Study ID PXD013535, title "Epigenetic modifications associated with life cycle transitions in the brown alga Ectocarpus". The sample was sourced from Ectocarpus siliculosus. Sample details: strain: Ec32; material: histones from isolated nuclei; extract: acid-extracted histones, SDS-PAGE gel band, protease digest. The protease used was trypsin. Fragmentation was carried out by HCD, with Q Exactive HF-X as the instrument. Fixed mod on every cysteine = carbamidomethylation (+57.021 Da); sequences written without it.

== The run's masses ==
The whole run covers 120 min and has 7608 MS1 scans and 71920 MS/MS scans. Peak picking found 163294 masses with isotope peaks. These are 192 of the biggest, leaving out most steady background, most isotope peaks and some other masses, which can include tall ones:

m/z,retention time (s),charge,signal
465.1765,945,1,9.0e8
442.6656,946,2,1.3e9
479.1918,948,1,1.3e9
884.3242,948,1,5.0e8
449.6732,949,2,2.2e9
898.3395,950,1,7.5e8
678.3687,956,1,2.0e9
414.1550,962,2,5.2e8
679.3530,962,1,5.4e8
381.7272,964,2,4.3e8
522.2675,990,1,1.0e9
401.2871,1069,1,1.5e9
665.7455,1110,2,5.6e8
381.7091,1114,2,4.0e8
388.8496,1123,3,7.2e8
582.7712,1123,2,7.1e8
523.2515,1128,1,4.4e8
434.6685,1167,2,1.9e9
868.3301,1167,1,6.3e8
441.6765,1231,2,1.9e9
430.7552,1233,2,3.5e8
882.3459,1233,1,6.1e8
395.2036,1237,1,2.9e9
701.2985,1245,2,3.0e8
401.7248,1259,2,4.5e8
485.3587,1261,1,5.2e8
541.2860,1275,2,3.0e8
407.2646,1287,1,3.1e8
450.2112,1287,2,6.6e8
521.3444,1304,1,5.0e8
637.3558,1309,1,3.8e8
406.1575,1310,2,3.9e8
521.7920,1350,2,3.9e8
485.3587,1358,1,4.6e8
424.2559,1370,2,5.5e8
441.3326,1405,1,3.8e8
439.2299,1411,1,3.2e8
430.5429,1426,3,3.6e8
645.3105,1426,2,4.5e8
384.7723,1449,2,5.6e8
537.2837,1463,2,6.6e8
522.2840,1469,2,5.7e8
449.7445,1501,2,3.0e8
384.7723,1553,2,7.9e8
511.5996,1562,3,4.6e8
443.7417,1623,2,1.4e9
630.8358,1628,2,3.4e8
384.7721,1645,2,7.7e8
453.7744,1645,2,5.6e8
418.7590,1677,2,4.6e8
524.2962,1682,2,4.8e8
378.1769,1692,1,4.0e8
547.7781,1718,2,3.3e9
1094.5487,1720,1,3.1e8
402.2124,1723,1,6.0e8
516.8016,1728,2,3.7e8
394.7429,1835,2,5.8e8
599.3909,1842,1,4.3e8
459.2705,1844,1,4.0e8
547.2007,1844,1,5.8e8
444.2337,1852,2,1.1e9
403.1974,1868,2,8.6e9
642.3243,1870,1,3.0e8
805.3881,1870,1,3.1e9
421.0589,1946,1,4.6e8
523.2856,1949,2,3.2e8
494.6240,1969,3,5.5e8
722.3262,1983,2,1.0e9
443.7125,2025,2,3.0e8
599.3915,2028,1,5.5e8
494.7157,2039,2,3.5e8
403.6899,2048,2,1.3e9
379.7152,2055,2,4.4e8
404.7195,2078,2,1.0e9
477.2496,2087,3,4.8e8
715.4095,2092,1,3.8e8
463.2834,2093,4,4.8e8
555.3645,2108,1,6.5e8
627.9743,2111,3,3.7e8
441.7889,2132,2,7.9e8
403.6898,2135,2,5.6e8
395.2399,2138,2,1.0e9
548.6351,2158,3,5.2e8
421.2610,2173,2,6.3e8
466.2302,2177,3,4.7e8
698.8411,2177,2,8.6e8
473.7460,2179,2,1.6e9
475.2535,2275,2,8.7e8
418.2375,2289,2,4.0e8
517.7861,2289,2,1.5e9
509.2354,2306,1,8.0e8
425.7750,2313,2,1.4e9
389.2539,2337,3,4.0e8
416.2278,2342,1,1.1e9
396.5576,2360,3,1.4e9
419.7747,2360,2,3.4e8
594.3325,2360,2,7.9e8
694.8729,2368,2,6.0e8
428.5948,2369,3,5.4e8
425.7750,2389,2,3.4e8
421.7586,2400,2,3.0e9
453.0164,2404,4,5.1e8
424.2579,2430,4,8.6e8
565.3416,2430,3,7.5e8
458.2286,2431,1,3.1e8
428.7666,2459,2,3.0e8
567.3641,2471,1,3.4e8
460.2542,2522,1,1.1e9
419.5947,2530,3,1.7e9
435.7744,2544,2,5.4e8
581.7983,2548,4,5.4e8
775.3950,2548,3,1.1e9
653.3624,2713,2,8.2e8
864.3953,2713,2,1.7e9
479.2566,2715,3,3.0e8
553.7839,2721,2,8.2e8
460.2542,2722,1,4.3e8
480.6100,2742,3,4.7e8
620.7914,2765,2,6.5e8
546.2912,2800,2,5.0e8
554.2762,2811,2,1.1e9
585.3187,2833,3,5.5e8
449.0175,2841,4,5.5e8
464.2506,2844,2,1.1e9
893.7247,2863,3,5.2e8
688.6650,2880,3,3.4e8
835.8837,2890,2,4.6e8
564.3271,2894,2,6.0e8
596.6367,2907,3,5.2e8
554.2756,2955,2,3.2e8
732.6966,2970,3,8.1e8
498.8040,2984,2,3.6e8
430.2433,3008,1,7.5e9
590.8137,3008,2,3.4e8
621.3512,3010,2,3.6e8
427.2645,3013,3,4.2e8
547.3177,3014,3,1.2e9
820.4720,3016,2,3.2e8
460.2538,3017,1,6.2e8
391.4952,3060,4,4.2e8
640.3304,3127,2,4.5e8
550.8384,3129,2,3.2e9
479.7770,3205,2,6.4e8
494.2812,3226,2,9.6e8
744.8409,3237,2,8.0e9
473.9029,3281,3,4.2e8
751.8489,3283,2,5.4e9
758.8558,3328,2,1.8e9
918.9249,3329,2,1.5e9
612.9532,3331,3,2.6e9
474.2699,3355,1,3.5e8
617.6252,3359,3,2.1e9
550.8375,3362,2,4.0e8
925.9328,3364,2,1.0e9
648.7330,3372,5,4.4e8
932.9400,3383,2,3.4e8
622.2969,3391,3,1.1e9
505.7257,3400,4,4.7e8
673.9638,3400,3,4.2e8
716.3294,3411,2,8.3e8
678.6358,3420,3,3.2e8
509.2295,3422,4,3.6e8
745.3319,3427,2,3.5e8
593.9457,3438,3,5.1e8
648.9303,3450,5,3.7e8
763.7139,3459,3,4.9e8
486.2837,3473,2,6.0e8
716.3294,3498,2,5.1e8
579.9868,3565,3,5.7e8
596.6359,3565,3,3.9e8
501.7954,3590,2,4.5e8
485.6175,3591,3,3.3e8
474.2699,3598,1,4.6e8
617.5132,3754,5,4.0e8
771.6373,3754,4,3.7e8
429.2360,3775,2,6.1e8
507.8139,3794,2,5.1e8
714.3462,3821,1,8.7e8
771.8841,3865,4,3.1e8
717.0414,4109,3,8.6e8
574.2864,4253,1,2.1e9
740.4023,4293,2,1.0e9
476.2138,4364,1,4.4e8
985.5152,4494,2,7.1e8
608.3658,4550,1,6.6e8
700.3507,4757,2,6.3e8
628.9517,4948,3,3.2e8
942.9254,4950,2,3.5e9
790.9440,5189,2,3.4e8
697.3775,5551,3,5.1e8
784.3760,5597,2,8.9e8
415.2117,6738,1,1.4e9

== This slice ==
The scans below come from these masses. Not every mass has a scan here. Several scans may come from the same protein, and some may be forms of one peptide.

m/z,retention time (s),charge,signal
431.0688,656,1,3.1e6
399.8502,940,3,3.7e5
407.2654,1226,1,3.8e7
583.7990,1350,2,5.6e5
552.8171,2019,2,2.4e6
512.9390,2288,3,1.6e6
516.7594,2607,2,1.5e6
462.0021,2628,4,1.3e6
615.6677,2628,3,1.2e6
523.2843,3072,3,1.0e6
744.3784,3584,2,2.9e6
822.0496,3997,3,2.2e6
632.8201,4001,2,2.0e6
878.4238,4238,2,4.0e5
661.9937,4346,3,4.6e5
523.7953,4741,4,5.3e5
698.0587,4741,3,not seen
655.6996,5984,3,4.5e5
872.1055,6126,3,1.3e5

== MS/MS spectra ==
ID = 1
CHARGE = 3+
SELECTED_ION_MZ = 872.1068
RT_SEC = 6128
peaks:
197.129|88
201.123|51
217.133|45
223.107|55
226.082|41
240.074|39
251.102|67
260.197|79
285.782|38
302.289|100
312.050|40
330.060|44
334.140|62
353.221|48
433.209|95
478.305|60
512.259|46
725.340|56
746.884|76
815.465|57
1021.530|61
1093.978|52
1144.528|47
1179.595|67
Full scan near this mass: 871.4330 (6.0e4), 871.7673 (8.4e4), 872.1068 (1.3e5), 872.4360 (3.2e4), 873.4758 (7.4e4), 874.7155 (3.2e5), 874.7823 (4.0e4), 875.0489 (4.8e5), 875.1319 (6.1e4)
Sequences that fit: {"SYTVINSLGDAPSQGTWDELFAKL selected as M+2": 0.60, "none of these": 0.40}
From: Dihydroflavonol-4-reductase (Esi_0017_0193, D7FMQ6), if the peptide is right
Annotation:
m/z 223.107: a2
m/z 251.102: b2
m/z 260.197: y2
m/z 334.140: b3-H2O
m/z 433.209: b4-H2O
m/z 478.305: y4
m/z 1021.530: y8
m/z 1179.595: y10

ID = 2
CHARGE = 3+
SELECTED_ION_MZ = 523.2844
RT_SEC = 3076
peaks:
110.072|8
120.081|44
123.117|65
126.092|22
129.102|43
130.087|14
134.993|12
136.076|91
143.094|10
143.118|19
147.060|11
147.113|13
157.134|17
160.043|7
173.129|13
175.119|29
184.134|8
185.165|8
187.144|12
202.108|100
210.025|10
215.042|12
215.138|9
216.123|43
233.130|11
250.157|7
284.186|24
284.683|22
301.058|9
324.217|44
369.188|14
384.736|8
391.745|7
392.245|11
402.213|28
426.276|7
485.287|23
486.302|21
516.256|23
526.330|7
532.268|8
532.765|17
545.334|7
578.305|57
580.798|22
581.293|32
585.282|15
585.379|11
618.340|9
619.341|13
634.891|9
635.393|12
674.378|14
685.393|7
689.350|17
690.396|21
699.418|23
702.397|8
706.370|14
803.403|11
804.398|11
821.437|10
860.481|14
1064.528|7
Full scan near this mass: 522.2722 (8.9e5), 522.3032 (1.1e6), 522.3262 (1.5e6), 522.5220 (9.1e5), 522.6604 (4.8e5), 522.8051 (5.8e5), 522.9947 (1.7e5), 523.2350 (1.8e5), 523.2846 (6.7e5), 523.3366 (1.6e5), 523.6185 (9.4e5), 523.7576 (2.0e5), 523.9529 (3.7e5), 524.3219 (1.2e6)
Sequences that fit: {"KPFLVNYQGAQFR": 0.99}
From: DUF1995 domain-containing protein (Esi_0000_0349, D8LBB0)
Annotation:
m/z 120.081: Imm-F
m/z 136.076: Imm-Y
m/z 175.119: y1
m/z 284.186: b5-H2O++
m/z 284.683: b5-NH3++
m/z 486.302: b4
m/z 578.305: y5
m/z 585.379: b5
m/z 689.350: y6-NH3
m/z 699.418: b6
m/z 706.370: y6

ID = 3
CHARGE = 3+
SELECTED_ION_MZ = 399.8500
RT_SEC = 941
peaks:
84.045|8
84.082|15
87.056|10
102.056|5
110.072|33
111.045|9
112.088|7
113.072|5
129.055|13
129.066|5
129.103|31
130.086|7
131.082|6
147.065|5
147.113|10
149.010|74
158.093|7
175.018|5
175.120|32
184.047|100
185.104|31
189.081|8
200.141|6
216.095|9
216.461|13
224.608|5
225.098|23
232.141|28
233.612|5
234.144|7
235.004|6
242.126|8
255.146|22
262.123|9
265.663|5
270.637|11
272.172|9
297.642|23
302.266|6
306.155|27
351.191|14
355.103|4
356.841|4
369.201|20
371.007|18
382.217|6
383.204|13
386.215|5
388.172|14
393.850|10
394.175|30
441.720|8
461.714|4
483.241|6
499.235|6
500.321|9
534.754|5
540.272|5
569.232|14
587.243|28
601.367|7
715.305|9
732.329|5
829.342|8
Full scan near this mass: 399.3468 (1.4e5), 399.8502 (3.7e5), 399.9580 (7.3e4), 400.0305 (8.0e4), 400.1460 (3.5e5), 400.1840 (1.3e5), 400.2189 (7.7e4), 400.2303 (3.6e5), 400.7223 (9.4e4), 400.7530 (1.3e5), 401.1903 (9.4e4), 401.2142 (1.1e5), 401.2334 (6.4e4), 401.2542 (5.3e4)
Sequences that fit: {"EERGDAGNHGR": 0.99}
From: RRM domain-containing protein (Esi_0055_0022, D7G466)
Annotation:
m/z 84.045: Imm-E-H2O
m/z 87.056: Imm-N
m/z 102.056: a1
m/z 110.072: Imm-H
m/z 112.088: Imm-R-NH3
m/z 158.093: y1-NH3
m/z 175.120: y1
m/z 185.104: y3++
m/z 232.141: y2
m/z 233.612: y4-NH3++
m/z 242.126: y4++
m/z 262.123: y5-NH3++
m/z 270.637: y5++
m/z 297.642: y6-NH3++
m/z 306.155: y6++
m/z 351.191: y3-H2O
m/z 369.201: y3
m/z 393.850: parent-H2O+++
m/z 394.175: parent-NH3+++
m/z 461.714: y9-NH3++
m/z 483.241: y4
m/z 534.754: y10++
m/z 540.272: y5
m/z 569.232: b5-H2O
m/z 587.243: b5
m/z 715.305: b7
m/z 829.342: b8

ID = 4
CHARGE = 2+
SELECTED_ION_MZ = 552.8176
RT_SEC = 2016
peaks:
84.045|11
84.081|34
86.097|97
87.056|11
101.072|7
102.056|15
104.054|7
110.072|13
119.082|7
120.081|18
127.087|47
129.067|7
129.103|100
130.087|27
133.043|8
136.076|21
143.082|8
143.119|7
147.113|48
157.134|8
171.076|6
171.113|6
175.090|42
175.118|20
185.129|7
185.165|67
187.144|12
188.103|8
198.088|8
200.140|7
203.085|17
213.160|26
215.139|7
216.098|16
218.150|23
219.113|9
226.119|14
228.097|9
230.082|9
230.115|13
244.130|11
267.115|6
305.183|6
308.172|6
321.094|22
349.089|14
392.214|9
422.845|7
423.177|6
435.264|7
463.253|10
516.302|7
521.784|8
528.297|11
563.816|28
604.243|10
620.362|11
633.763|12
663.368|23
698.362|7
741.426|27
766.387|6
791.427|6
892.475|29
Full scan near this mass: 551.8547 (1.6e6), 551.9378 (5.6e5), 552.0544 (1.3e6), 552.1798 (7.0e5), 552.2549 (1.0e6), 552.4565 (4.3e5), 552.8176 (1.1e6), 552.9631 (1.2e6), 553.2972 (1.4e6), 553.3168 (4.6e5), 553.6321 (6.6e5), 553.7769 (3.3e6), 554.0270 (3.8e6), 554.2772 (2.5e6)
Sequences that fit: {"LVTQSLASTGK": 0.99}
From: Dihydroflavonol-4-reductase (Esi_0017_0193, D7FMQ6)
Annotation:
m/z 84.045: Imm-Q-NH3
m/z 84.081: Imm-K-NH3
m/z 86.097: Imm-L/I
m/z 101.072: Imm-Q
m/z 129.103: y1-H2O
m/z 130.087: y1-NH3
m/z 147.113: y1
m/z 185.165: a2
m/z 213.160: b2
m/z 305.183: y3
m/z 392.214: y4
m/z 463.253: y5
m/z 663.368: y7
m/z 791.427: y8
m/z 892.475: y9

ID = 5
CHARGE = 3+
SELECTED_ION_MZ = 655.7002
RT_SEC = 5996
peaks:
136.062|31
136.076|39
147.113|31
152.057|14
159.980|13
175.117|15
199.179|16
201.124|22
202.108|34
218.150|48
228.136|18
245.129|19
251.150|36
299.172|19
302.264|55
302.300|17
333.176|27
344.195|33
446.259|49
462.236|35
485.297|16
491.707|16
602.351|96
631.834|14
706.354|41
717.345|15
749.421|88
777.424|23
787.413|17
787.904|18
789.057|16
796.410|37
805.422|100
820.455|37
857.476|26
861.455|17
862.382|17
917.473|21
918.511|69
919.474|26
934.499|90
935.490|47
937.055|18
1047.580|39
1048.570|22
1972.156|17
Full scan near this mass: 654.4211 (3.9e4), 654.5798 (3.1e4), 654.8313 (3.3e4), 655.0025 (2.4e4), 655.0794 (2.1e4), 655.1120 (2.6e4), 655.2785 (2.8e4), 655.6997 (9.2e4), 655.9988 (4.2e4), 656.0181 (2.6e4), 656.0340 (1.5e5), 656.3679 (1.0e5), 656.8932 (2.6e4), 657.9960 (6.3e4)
Sequences that fit: {"ADKFPFVILNAFGVLDAK": 0.99}
From: Dihydroflavonol-4-reductase (Esi_0017_0193, D7FMQ6)
Annotation:
m/z 147.113: y1
m/z 201.124: y2-NH3
m/z 218.150: y2
m/z 228.136: int. LN
m/z 245.129: int. FP
m/z 299.172: int. LNA
m/z 333.176: y3
m/z 344.195: int. PFV
m/z 446.259: y4
m/z 462.236: b4
m/z 602.351: y6
m/z 706.354: b6
m/z 749.421: y7
m/z 777.424: a7
m/z 787.413: b7-H2O
m/z 805.422: b7
m/z 820.455: y8
m/z 917.473: y9-NH3
m/z 918.511: b8
m/z 934.499: y9
m/z 1047.580: y10

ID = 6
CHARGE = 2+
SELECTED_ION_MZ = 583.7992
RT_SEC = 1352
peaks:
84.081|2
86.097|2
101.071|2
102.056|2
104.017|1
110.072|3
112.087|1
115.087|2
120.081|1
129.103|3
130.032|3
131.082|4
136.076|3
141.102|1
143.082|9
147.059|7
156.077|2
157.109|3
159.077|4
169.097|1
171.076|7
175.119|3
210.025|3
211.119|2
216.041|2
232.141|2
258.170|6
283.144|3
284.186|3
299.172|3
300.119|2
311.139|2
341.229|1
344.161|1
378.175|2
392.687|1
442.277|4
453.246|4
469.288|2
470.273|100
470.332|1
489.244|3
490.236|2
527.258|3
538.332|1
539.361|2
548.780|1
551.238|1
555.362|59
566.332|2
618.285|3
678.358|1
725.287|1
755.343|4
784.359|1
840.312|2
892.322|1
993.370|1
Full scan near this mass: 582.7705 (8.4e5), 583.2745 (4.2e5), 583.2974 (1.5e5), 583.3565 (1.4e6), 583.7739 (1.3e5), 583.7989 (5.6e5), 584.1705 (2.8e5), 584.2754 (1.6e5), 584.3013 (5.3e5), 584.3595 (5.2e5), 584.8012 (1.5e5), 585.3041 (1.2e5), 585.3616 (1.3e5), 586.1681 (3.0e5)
Sequences that fit: {"IGQLHEGAEGR": 0.90}
From: RRM domain-containing protein (Esi_0055_0022, D7G466)
Annotation:
m/z 86.097: Imm-L/I
m/z 101.071: Imm-Q
m/z 102.056: Imm-E
m/z 110.072: Imm-H
m/z 112.087: Imm-R-NH3
m/z 157.109: y1-H2O
m/z 175.119: y1
m/z 232.141: y2
m/z 299.172: b3
m/z 344.161: y3-NH3
m/z 378.175: y7++
m/z 489.244: y5
m/z 490.236: y9-NH3++
m/z 527.258: y10++
m/z 618.285: y6
m/z 678.358: b6
m/z 755.343: y7

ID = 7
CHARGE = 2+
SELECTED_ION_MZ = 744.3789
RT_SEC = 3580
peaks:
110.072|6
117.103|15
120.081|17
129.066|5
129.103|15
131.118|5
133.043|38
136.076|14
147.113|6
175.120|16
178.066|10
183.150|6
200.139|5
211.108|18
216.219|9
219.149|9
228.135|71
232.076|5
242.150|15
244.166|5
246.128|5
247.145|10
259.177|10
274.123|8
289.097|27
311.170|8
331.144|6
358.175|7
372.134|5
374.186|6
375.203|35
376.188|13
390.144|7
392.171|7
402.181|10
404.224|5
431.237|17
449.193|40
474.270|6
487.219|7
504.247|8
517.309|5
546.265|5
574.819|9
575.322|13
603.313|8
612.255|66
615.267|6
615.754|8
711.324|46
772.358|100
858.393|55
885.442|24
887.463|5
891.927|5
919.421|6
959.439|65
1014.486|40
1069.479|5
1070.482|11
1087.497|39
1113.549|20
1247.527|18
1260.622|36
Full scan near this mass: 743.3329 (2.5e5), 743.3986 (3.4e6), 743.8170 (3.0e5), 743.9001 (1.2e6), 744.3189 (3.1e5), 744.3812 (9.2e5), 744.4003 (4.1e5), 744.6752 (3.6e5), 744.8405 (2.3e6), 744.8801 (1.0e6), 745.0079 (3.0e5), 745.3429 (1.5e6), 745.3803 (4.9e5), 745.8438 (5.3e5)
Sequences that fit: {"VQFVEIPEDAQGR": 0.99}
From: RRM domain-containing protein (Esi_0055_0022, D7G466)
Annotation:
m/z 120.081: Imm-F
m/z 175.120: y1
m/z 200.139: a2
m/z 211.108: b2-NH3
m/z 228.135: b2
m/z 358.175: b3-NH3
m/z 375.203: b3
m/z 376.188: int. FVE
m/z 431.237: y4
m/z 474.270: b4
m/z 504.247: int. QFVE
m/z 546.265: y5
m/z 575.322: a5
m/z 603.313: b5
m/z 772.358: y7
m/z 885.442: y8
m/z 1014.486: y9
m/z 1113.549: y10
m/z 1260.622: y11

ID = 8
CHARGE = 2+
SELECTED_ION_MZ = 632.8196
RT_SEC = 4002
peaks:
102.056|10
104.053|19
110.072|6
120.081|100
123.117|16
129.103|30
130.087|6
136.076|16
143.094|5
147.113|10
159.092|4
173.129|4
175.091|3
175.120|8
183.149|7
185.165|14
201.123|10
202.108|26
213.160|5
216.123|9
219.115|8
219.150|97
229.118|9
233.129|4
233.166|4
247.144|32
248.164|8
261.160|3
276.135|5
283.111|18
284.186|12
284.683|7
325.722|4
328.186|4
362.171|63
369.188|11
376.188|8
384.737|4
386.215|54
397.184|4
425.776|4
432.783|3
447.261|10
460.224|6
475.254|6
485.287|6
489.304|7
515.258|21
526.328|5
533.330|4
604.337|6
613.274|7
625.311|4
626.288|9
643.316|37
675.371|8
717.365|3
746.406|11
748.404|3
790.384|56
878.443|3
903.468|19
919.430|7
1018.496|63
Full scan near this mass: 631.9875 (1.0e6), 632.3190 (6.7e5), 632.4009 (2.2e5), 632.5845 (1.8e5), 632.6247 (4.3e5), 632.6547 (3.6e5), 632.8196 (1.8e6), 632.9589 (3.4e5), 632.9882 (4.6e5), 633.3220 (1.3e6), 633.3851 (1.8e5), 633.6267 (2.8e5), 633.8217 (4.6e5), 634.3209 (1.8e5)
Sequences that fit: {"FVDLFQEPGGR": 0.99}
From: RRM domain-containing protein (Esi_0055_0022, D7G466)
Annotation:
m/z 102.056: Imm-E
m/z 120.081: Imm-F
m/z 175.120: y1
m/z 201.123: int. DL-CO
m/z 219.150: a2
m/z 229.118: int. DL
m/z 233.166: int. LF-CO
m/z 247.144: b2
m/z 261.160: int. LF
m/z 276.135: int. FQ
m/z 328.186: int. VDL
m/z 362.171: b3
m/z 369.188: y4-NH3
m/z 376.188: int. DLF
m/z 386.215: y4
m/z 447.261: a4
m/z 475.254: b4
m/z 515.258: y5
m/z 625.311: y6-H2O
m/z 626.288: y6-NH3
m/z 643.316: y6
m/z 790.384: y7
m/z 903.468: y8
m/z 1018.496: y9

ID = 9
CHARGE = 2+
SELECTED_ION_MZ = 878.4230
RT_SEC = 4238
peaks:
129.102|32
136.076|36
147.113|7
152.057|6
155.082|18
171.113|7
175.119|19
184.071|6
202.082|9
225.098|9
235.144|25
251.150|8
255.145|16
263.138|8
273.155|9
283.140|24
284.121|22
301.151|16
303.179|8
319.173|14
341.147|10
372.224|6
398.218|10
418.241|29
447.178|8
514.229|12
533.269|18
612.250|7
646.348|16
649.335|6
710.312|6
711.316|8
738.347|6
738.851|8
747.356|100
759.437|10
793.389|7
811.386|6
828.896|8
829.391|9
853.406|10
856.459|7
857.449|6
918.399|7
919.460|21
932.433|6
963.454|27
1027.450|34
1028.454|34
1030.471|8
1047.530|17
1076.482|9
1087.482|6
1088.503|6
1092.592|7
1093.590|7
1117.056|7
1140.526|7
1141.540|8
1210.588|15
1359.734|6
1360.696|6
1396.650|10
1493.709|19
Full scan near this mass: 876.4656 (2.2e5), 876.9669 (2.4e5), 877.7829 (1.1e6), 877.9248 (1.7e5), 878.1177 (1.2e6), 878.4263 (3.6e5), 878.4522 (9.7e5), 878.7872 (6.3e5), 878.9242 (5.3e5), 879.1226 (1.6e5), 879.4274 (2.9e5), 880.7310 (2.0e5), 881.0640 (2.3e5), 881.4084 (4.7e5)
Sequences that fit: {"VYPGEYQCLLDVGSR": 0.99}
From: DUF1995 domain-containing protein (Esi_0000_0349, D8LBB0)
Annotation:
m/z 136.076: Imm-Y
m/z 155.082: int. PG
m/z 175.119: y1
m/z 235.144: a2
m/z 263.138: b2
m/z 319.173: y3
m/z 418.241: y4
m/z 533.269: y5
m/z 646.348: y6
m/z 738.347: y13-H2O++
m/z 738.851: y13-NH3++
m/z 747.356: y13++
m/z 759.437: y7
m/z 828.896: y14++
m/z 829.391: y14++ 13C
m/z 919.460: y8
m/z 1047.530: y9
m/z 1210.588: y10
m/z 1396.650: y12
m/z 1493.709: y13
Probably mixed in: GGSVVSLTYIASEKVIPGYGGGM[Oxidation]SSAK, 3+, precursor 877.78. Ions: y1 147.113, b3 202.082, b4 301.151, y8 710.312, y11 1027.450

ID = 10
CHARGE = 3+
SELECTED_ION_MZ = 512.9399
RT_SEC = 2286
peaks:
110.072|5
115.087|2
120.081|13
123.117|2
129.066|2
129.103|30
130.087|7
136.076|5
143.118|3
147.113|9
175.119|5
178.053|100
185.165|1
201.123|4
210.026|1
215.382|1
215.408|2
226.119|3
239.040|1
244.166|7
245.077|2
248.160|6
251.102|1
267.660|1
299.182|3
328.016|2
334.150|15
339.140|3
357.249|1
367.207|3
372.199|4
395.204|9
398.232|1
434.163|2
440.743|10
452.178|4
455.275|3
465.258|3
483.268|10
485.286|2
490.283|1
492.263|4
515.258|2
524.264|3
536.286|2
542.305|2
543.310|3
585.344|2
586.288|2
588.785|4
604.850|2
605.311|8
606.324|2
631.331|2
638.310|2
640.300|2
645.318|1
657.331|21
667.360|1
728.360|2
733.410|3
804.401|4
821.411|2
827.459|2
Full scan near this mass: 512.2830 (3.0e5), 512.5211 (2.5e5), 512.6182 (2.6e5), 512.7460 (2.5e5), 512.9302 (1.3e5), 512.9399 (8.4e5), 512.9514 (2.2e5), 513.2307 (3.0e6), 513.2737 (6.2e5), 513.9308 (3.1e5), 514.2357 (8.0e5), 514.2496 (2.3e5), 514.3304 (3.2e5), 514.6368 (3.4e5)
Sequences that fit: {"RQSLGDFKDEITK": 0.99}
From: DUF1995 domain-containing protein (Esi_0000_0349, D8LBB0)
Annotation:
m/z 120.081: Imm-F
m/z 129.103: y1-H2O
m/z 130.087: y1-NH3
m/z 147.113: y1
m/z 248.160: y2
m/z 367.207: y6++
m/z 372.199: b3
m/z 440.743: y7++
m/z 485.286: b4
m/z 490.283: y4
m/z 515.258: b9-H2O++
m/z 524.264: b9++
m/z 542.305: b5
m/z 588.785: b10++
m/z 605.311: y5
m/z 640.300: b6-NH3
m/z 657.331: b6
m/z 733.410: y6
m/z 804.401: b7

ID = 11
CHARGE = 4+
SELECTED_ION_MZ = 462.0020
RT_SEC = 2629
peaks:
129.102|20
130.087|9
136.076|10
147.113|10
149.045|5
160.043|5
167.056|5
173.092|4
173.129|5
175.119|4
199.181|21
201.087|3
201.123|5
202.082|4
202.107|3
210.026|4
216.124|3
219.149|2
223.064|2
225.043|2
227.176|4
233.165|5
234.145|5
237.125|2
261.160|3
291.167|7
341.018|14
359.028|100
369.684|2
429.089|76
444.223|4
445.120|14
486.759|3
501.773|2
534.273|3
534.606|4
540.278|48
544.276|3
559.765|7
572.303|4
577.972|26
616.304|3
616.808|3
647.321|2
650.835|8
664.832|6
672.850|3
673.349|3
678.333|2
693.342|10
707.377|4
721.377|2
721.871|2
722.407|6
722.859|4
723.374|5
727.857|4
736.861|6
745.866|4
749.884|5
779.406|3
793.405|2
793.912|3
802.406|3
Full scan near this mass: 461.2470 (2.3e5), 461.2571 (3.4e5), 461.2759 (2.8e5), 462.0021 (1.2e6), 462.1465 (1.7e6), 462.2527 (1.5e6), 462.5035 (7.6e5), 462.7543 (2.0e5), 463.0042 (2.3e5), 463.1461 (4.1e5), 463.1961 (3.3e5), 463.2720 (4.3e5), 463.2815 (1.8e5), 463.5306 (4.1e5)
Sequences that fit: {"LIFVREDREEGPIGSK": 0.99}
From: RRM domain-containing protein (Esi_0055_0022, D7G466)
Annotation:
m/z 129.102: y1-H2O
m/z 130.087: y1-NH3
m/z 147.113: y1
m/z 199.181: a2
m/z 227.176: b2
m/z 234.145: y2
m/z 291.167: y3
m/z 486.759: y9++
m/z 540.278: y14+++
m/z 544.276: y10++
m/z 577.972: y15+++
m/z 672.850: b11++
m/z 673.349: b11++ 13C
m/z 678.333: y12-NH3++
m/z 721.377: b12++

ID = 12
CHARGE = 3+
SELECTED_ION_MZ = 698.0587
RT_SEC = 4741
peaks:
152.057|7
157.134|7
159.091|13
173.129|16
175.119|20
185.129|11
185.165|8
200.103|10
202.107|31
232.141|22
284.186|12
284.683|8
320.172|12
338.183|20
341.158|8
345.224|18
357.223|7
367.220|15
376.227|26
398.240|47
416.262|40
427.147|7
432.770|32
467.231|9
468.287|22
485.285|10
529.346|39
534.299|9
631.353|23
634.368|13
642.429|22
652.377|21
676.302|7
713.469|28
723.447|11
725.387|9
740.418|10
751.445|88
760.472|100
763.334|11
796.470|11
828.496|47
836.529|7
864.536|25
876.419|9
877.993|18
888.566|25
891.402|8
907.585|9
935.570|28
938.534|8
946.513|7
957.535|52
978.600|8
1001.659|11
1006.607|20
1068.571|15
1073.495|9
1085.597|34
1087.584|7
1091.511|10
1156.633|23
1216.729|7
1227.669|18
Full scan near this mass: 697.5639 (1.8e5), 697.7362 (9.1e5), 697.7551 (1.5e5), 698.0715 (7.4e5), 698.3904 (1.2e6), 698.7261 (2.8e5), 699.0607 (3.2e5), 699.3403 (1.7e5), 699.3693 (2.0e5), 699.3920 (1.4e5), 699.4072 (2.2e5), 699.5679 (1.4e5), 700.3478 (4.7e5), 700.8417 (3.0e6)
Sequences that fit: {"SLHYDFLSQIKPVYLLR": 0.99}
From: DUF1995 domain-containing protein (Esi_0000_0349, D8LBB0)
Annotation:
m/z 173.129: a2
m/z 175.119: y1
m/z 320.172: b3-H2O
m/z 338.183: b3
m/z 631.353: y15+++
m/z 760.472: y6
m/z 763.334: b6
m/z 796.470: y13++
m/z 876.419: b7
m/z 877.993: y14++
m/z 888.566: y7
m/z 946.513: y15++
m/z 1001.659: y8
m/z 1073.495: b9-H2O
m/z 1091.511: b9
m/z 1216.729: y10
Probably mixed in: SRLPPTVLAAQEDALLALGR, 3+, precursor 697.74. Ions: y2 232.141, y3 345.224, b3 357.223, y4 416.262, y5 529.346, y6 642.429, b6 652.377, y7 713.469, b7 751.445, y8 828.496, b9 935.570, y9 957.535, b10 1006.607, y10 1085.597, y11 1156.633, y12 1227.669

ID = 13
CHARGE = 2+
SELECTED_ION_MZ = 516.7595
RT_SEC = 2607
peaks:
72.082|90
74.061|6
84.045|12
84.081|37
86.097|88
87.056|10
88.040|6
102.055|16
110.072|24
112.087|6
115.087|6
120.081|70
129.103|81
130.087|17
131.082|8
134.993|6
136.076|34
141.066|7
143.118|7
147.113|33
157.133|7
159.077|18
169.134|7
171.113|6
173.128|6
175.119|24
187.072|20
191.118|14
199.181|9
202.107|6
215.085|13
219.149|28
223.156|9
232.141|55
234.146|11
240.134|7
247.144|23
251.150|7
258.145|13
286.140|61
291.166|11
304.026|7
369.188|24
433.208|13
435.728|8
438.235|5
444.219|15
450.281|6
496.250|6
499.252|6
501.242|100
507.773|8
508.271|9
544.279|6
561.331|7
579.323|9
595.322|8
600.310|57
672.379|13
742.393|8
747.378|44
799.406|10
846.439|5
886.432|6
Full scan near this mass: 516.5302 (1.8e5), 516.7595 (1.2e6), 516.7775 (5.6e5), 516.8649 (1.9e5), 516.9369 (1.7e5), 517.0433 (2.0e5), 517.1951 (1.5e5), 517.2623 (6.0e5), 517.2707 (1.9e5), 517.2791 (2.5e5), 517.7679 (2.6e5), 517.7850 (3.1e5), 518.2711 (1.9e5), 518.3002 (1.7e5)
Sequences that fit: {"ADVFVGPDGR": 0.99}
From: RRM domain-containing protein (Esi_0055_0022, D7G466)
Annotation:
m/z 72.082: Imm-V
m/z 88.040: Imm-D
m/z 112.087: Imm-R-NH3
m/z 120.081: Imm-F
m/z 159.077: a2
m/z 175.119: y1
m/z 187.072: b2
m/z 219.149: int. VF-CO
m/z 232.141: y2
m/z 247.144: int. VF
m/z 258.145: a3
m/z 286.140: b3
m/z 433.208: b4
m/z 444.219: y4
m/z 501.242: y5
m/z 600.310: y6
m/z 747.378: y7
m/z 846.439: y8

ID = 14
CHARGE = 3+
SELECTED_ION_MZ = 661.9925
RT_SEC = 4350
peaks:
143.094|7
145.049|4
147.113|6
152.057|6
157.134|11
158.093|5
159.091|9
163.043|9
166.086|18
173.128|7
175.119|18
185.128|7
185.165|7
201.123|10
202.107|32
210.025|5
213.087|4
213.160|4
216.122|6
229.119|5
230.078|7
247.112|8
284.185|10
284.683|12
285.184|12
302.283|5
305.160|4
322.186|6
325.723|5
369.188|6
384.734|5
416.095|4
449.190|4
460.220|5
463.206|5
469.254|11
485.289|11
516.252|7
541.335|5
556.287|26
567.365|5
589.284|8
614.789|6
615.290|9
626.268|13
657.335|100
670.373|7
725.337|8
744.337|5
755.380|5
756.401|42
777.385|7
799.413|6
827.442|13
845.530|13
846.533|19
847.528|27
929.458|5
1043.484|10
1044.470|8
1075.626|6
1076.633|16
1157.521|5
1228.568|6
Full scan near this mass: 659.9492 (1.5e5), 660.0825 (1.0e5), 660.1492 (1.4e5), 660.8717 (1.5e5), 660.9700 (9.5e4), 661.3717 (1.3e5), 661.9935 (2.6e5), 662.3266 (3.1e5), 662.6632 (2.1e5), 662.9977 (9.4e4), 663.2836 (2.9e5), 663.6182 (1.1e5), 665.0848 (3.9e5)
Sequences that fit: {"ALKLDEEEDNAVTSFFR": 0.99}
From: DUF1995 domain-containing protein (Esi_0000_0349, D8LBB0)
Annotation:
m/z 157.134: a2
m/z 158.093: y1-NH3
m/z 173.128: int. VT-CO
m/z 175.119: y1
m/z 185.128: b2
m/z 201.123: int. VT
m/z 229.119: int. LD
m/z 230.078: int. DN
m/z 305.160: y2-NH3
m/z 322.186: y2
m/z 469.254: y3
m/z 541.335: b5
m/z 556.287: y4
m/z 614.789: b11++
m/z 615.290: b11++ 13C
m/z 657.335: y5
m/z 670.373: b6
m/z 756.401: y6
m/z 799.413: b7
m/z 827.442: y7
m/z 1043.484: b9
m/z 1157.521: b10
m/z 1228.568: b11

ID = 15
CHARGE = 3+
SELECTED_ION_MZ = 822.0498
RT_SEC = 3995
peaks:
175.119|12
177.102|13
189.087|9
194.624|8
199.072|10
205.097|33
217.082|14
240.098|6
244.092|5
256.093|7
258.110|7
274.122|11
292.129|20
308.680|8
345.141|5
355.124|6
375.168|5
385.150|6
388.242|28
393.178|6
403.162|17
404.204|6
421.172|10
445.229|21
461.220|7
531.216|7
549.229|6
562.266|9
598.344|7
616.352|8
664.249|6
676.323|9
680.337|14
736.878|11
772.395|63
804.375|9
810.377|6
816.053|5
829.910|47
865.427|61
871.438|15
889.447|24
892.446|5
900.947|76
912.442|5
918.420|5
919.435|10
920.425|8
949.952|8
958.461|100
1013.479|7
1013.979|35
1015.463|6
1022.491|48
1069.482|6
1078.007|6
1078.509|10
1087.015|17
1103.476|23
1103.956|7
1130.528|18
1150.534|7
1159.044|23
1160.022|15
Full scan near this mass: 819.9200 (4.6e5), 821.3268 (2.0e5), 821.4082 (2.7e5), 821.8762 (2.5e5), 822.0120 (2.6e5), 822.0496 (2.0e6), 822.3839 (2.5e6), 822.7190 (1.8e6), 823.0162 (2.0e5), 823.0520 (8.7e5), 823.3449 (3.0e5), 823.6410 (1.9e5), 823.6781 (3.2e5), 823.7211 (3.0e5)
Sequences that fit: {"FGSEQDAADAINQLDGTDLDGRR": 0.99}
From: RRM domain-containing protein (Esi_0055_0022, D7G466)
Annotation:
m/z 175.119: y1
m/z 177.102: a2
m/z 189.087: int. SE-CO
m/z 194.624: y3++
m/z 199.072: int. SE-H2O
m/z 205.097: b2
m/z 217.082: int. SE
m/z 240.098: int. EQ-H2O
m/z 244.092: int. QD
m/z 258.110: int. EQ
m/z 274.122: b3-H2O
m/z 292.129: b3
m/z 308.680: y5++
m/z 345.141: int. SEQ
m/z 388.242: y3
m/z 393.178: a4
m/z 403.162: b4-H2O
m/z 421.172: b4
m/z 445.229: y8++
m/z 531.216: b5-H2O
m/z 549.229: b5
m/z 598.344: y5-H2O
m/z 616.352: y5
m/z 680.337: y12++
m/z 736.878: y13++
m/z 772.395: y14++
m/z 816.053: parent-H2O+++
m/z 829.910: y15++
m/z 865.427: y16++
m/z 871.438: y8-H2O
m/z 889.447: y8
m/z 900.947: y17++
m/z 949.952: y18-NH3++
m/z 958.461: y18++
m/z 1013.479: y19-H2O++
m/z 1013.979: y19-NH3++
m/z 1022.491: y19++
m/z 1078.007: y20-H2O++
m/z 1078.509: y20-H2O++ 13C
m/z 1087.015: y20++
m/z 1130.528: y21++
m/z 1150.534: y22-NH3++
m/z 1159.044: y22++

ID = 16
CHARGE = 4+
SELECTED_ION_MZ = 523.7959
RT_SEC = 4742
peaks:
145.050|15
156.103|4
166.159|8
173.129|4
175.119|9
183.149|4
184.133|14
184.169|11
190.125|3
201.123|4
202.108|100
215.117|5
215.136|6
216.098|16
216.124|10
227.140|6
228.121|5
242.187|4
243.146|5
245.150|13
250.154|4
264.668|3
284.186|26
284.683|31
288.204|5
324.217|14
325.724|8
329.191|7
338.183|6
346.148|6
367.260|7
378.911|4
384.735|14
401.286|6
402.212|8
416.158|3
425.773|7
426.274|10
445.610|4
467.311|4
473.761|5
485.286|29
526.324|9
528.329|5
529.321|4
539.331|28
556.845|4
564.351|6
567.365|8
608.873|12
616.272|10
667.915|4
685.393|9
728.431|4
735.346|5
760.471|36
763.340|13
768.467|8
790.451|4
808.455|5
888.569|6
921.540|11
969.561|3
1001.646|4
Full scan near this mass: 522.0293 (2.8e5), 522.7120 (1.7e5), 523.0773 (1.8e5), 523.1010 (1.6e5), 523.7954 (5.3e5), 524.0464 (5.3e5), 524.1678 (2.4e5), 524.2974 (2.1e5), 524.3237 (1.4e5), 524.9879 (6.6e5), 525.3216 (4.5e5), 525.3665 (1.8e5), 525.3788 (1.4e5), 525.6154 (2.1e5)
The same neutral mass as scan 12, at another charge and at about the same time. Recurring here: scan 12's b3, b6, y1, y6, y7 and y8.
Sequences that fit: {"SLHYDFLSQIKPVYLLR": 0.99}
From: DUF1995 domain-containing protein (Esi_0000_0349, D8LBB0)
Annotation:
m/z 173.129: a2
m/z 175.119: y1
m/z 201.123: b2
m/z 288.204: y2
m/z 338.183: b3
m/z 401.286: y3
m/z 556.845: y9-NH3++
m/z 564.351: y4
m/z 608.873: y10++
m/z 616.272: b5
m/z 735.346: a6
m/z 760.471: y6
m/z 763.340: b6
m/z 888.569: y7
m/z 1001.646: y8

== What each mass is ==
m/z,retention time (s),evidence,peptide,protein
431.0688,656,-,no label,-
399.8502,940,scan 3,EERGDAGNHGR,RRM domain-containing protein (D7G466)
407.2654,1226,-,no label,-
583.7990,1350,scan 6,IGQLHEGAEGR,RRM domain-containing protein (D7G466)
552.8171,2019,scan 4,LVTQSLASTGK,Dihydroflavonol-4-reductase (D7FMQ6)
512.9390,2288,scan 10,RQSLGDFKDEITK,DUF1995 domain-containing protein (D8LBB0)
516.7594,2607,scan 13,ADVFVGPDGR,RRM domain-containing protein (D7G466)
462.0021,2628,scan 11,LIFVREDREEGPIGSK,RRM domain-containing protein (D7G466)
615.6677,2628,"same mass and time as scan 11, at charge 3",LIFVREDREEGPIGSK,RRM domain-containing protein (D7G466)
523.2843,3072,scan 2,KPFLVNYQGAQFR,DUF1995 domain-containing protein (D8LBB0)
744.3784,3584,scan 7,VQFVEIPEDAQGR,RRM domain-containing protein (D7G466)
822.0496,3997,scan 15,FGSEQDAADAINQLDGTDLDGRR,RRM domain-containing protein (D7G466)
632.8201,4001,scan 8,FVDLFQEPGGR,RRM domain-containing protein (D7G466)
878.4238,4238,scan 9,VYPGEYQCLLDVGSR,DUF1995 domain-containing protein (D8LBB0)
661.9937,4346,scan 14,ALKLDEEEDNAVTSFFR,DUF1995 domain-containing protein (D8LBB0)
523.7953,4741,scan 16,SLHYDFLSQIKPVYLLR,DUF1995 domain-containing protein (D8LBB0)
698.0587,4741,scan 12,SLHYDFLSQIKPVYLLR,DUF1995 domain-containing protein (D8LBB0)
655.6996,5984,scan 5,ADKFPFVILNAFGVLDAK,Dihydroflavonol-4-reductase (D7FMQ6)
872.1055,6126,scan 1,SYTVINSLGDAPSQGTWDELFAKL selected as M+2 (uncertain),"Dihydroflavonol-4-reductase (D7FMQ6), if the peptide is right"

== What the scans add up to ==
- Scans 2, 9, 10, 12, 14 and 16: 5 peptides of DUF1995 domain-containing protein (Esi_0000_0349, D8LBB0). These scans cover residues 206-222, 233-260 and 270-299 of its 322 residues.
- Scans 3, 6, 7, 8, 11, 13 and 15: 7 peptides of RRM domain-containing protein (Esi_0055_0022, D7G466). These scans cover residues 199-208, 244-254, 290-300, 331-346, 348-358, 384-396 and 405-427 of its 437 residues.
- Scans 4 and 5: 2 peptides of Dihydroflavonol-4-reductase (Esi_0017_0193, D7FMQ6). These scans cover residues 91-101 and 206-223 of its 335 residues. Scan 1 may belong here too.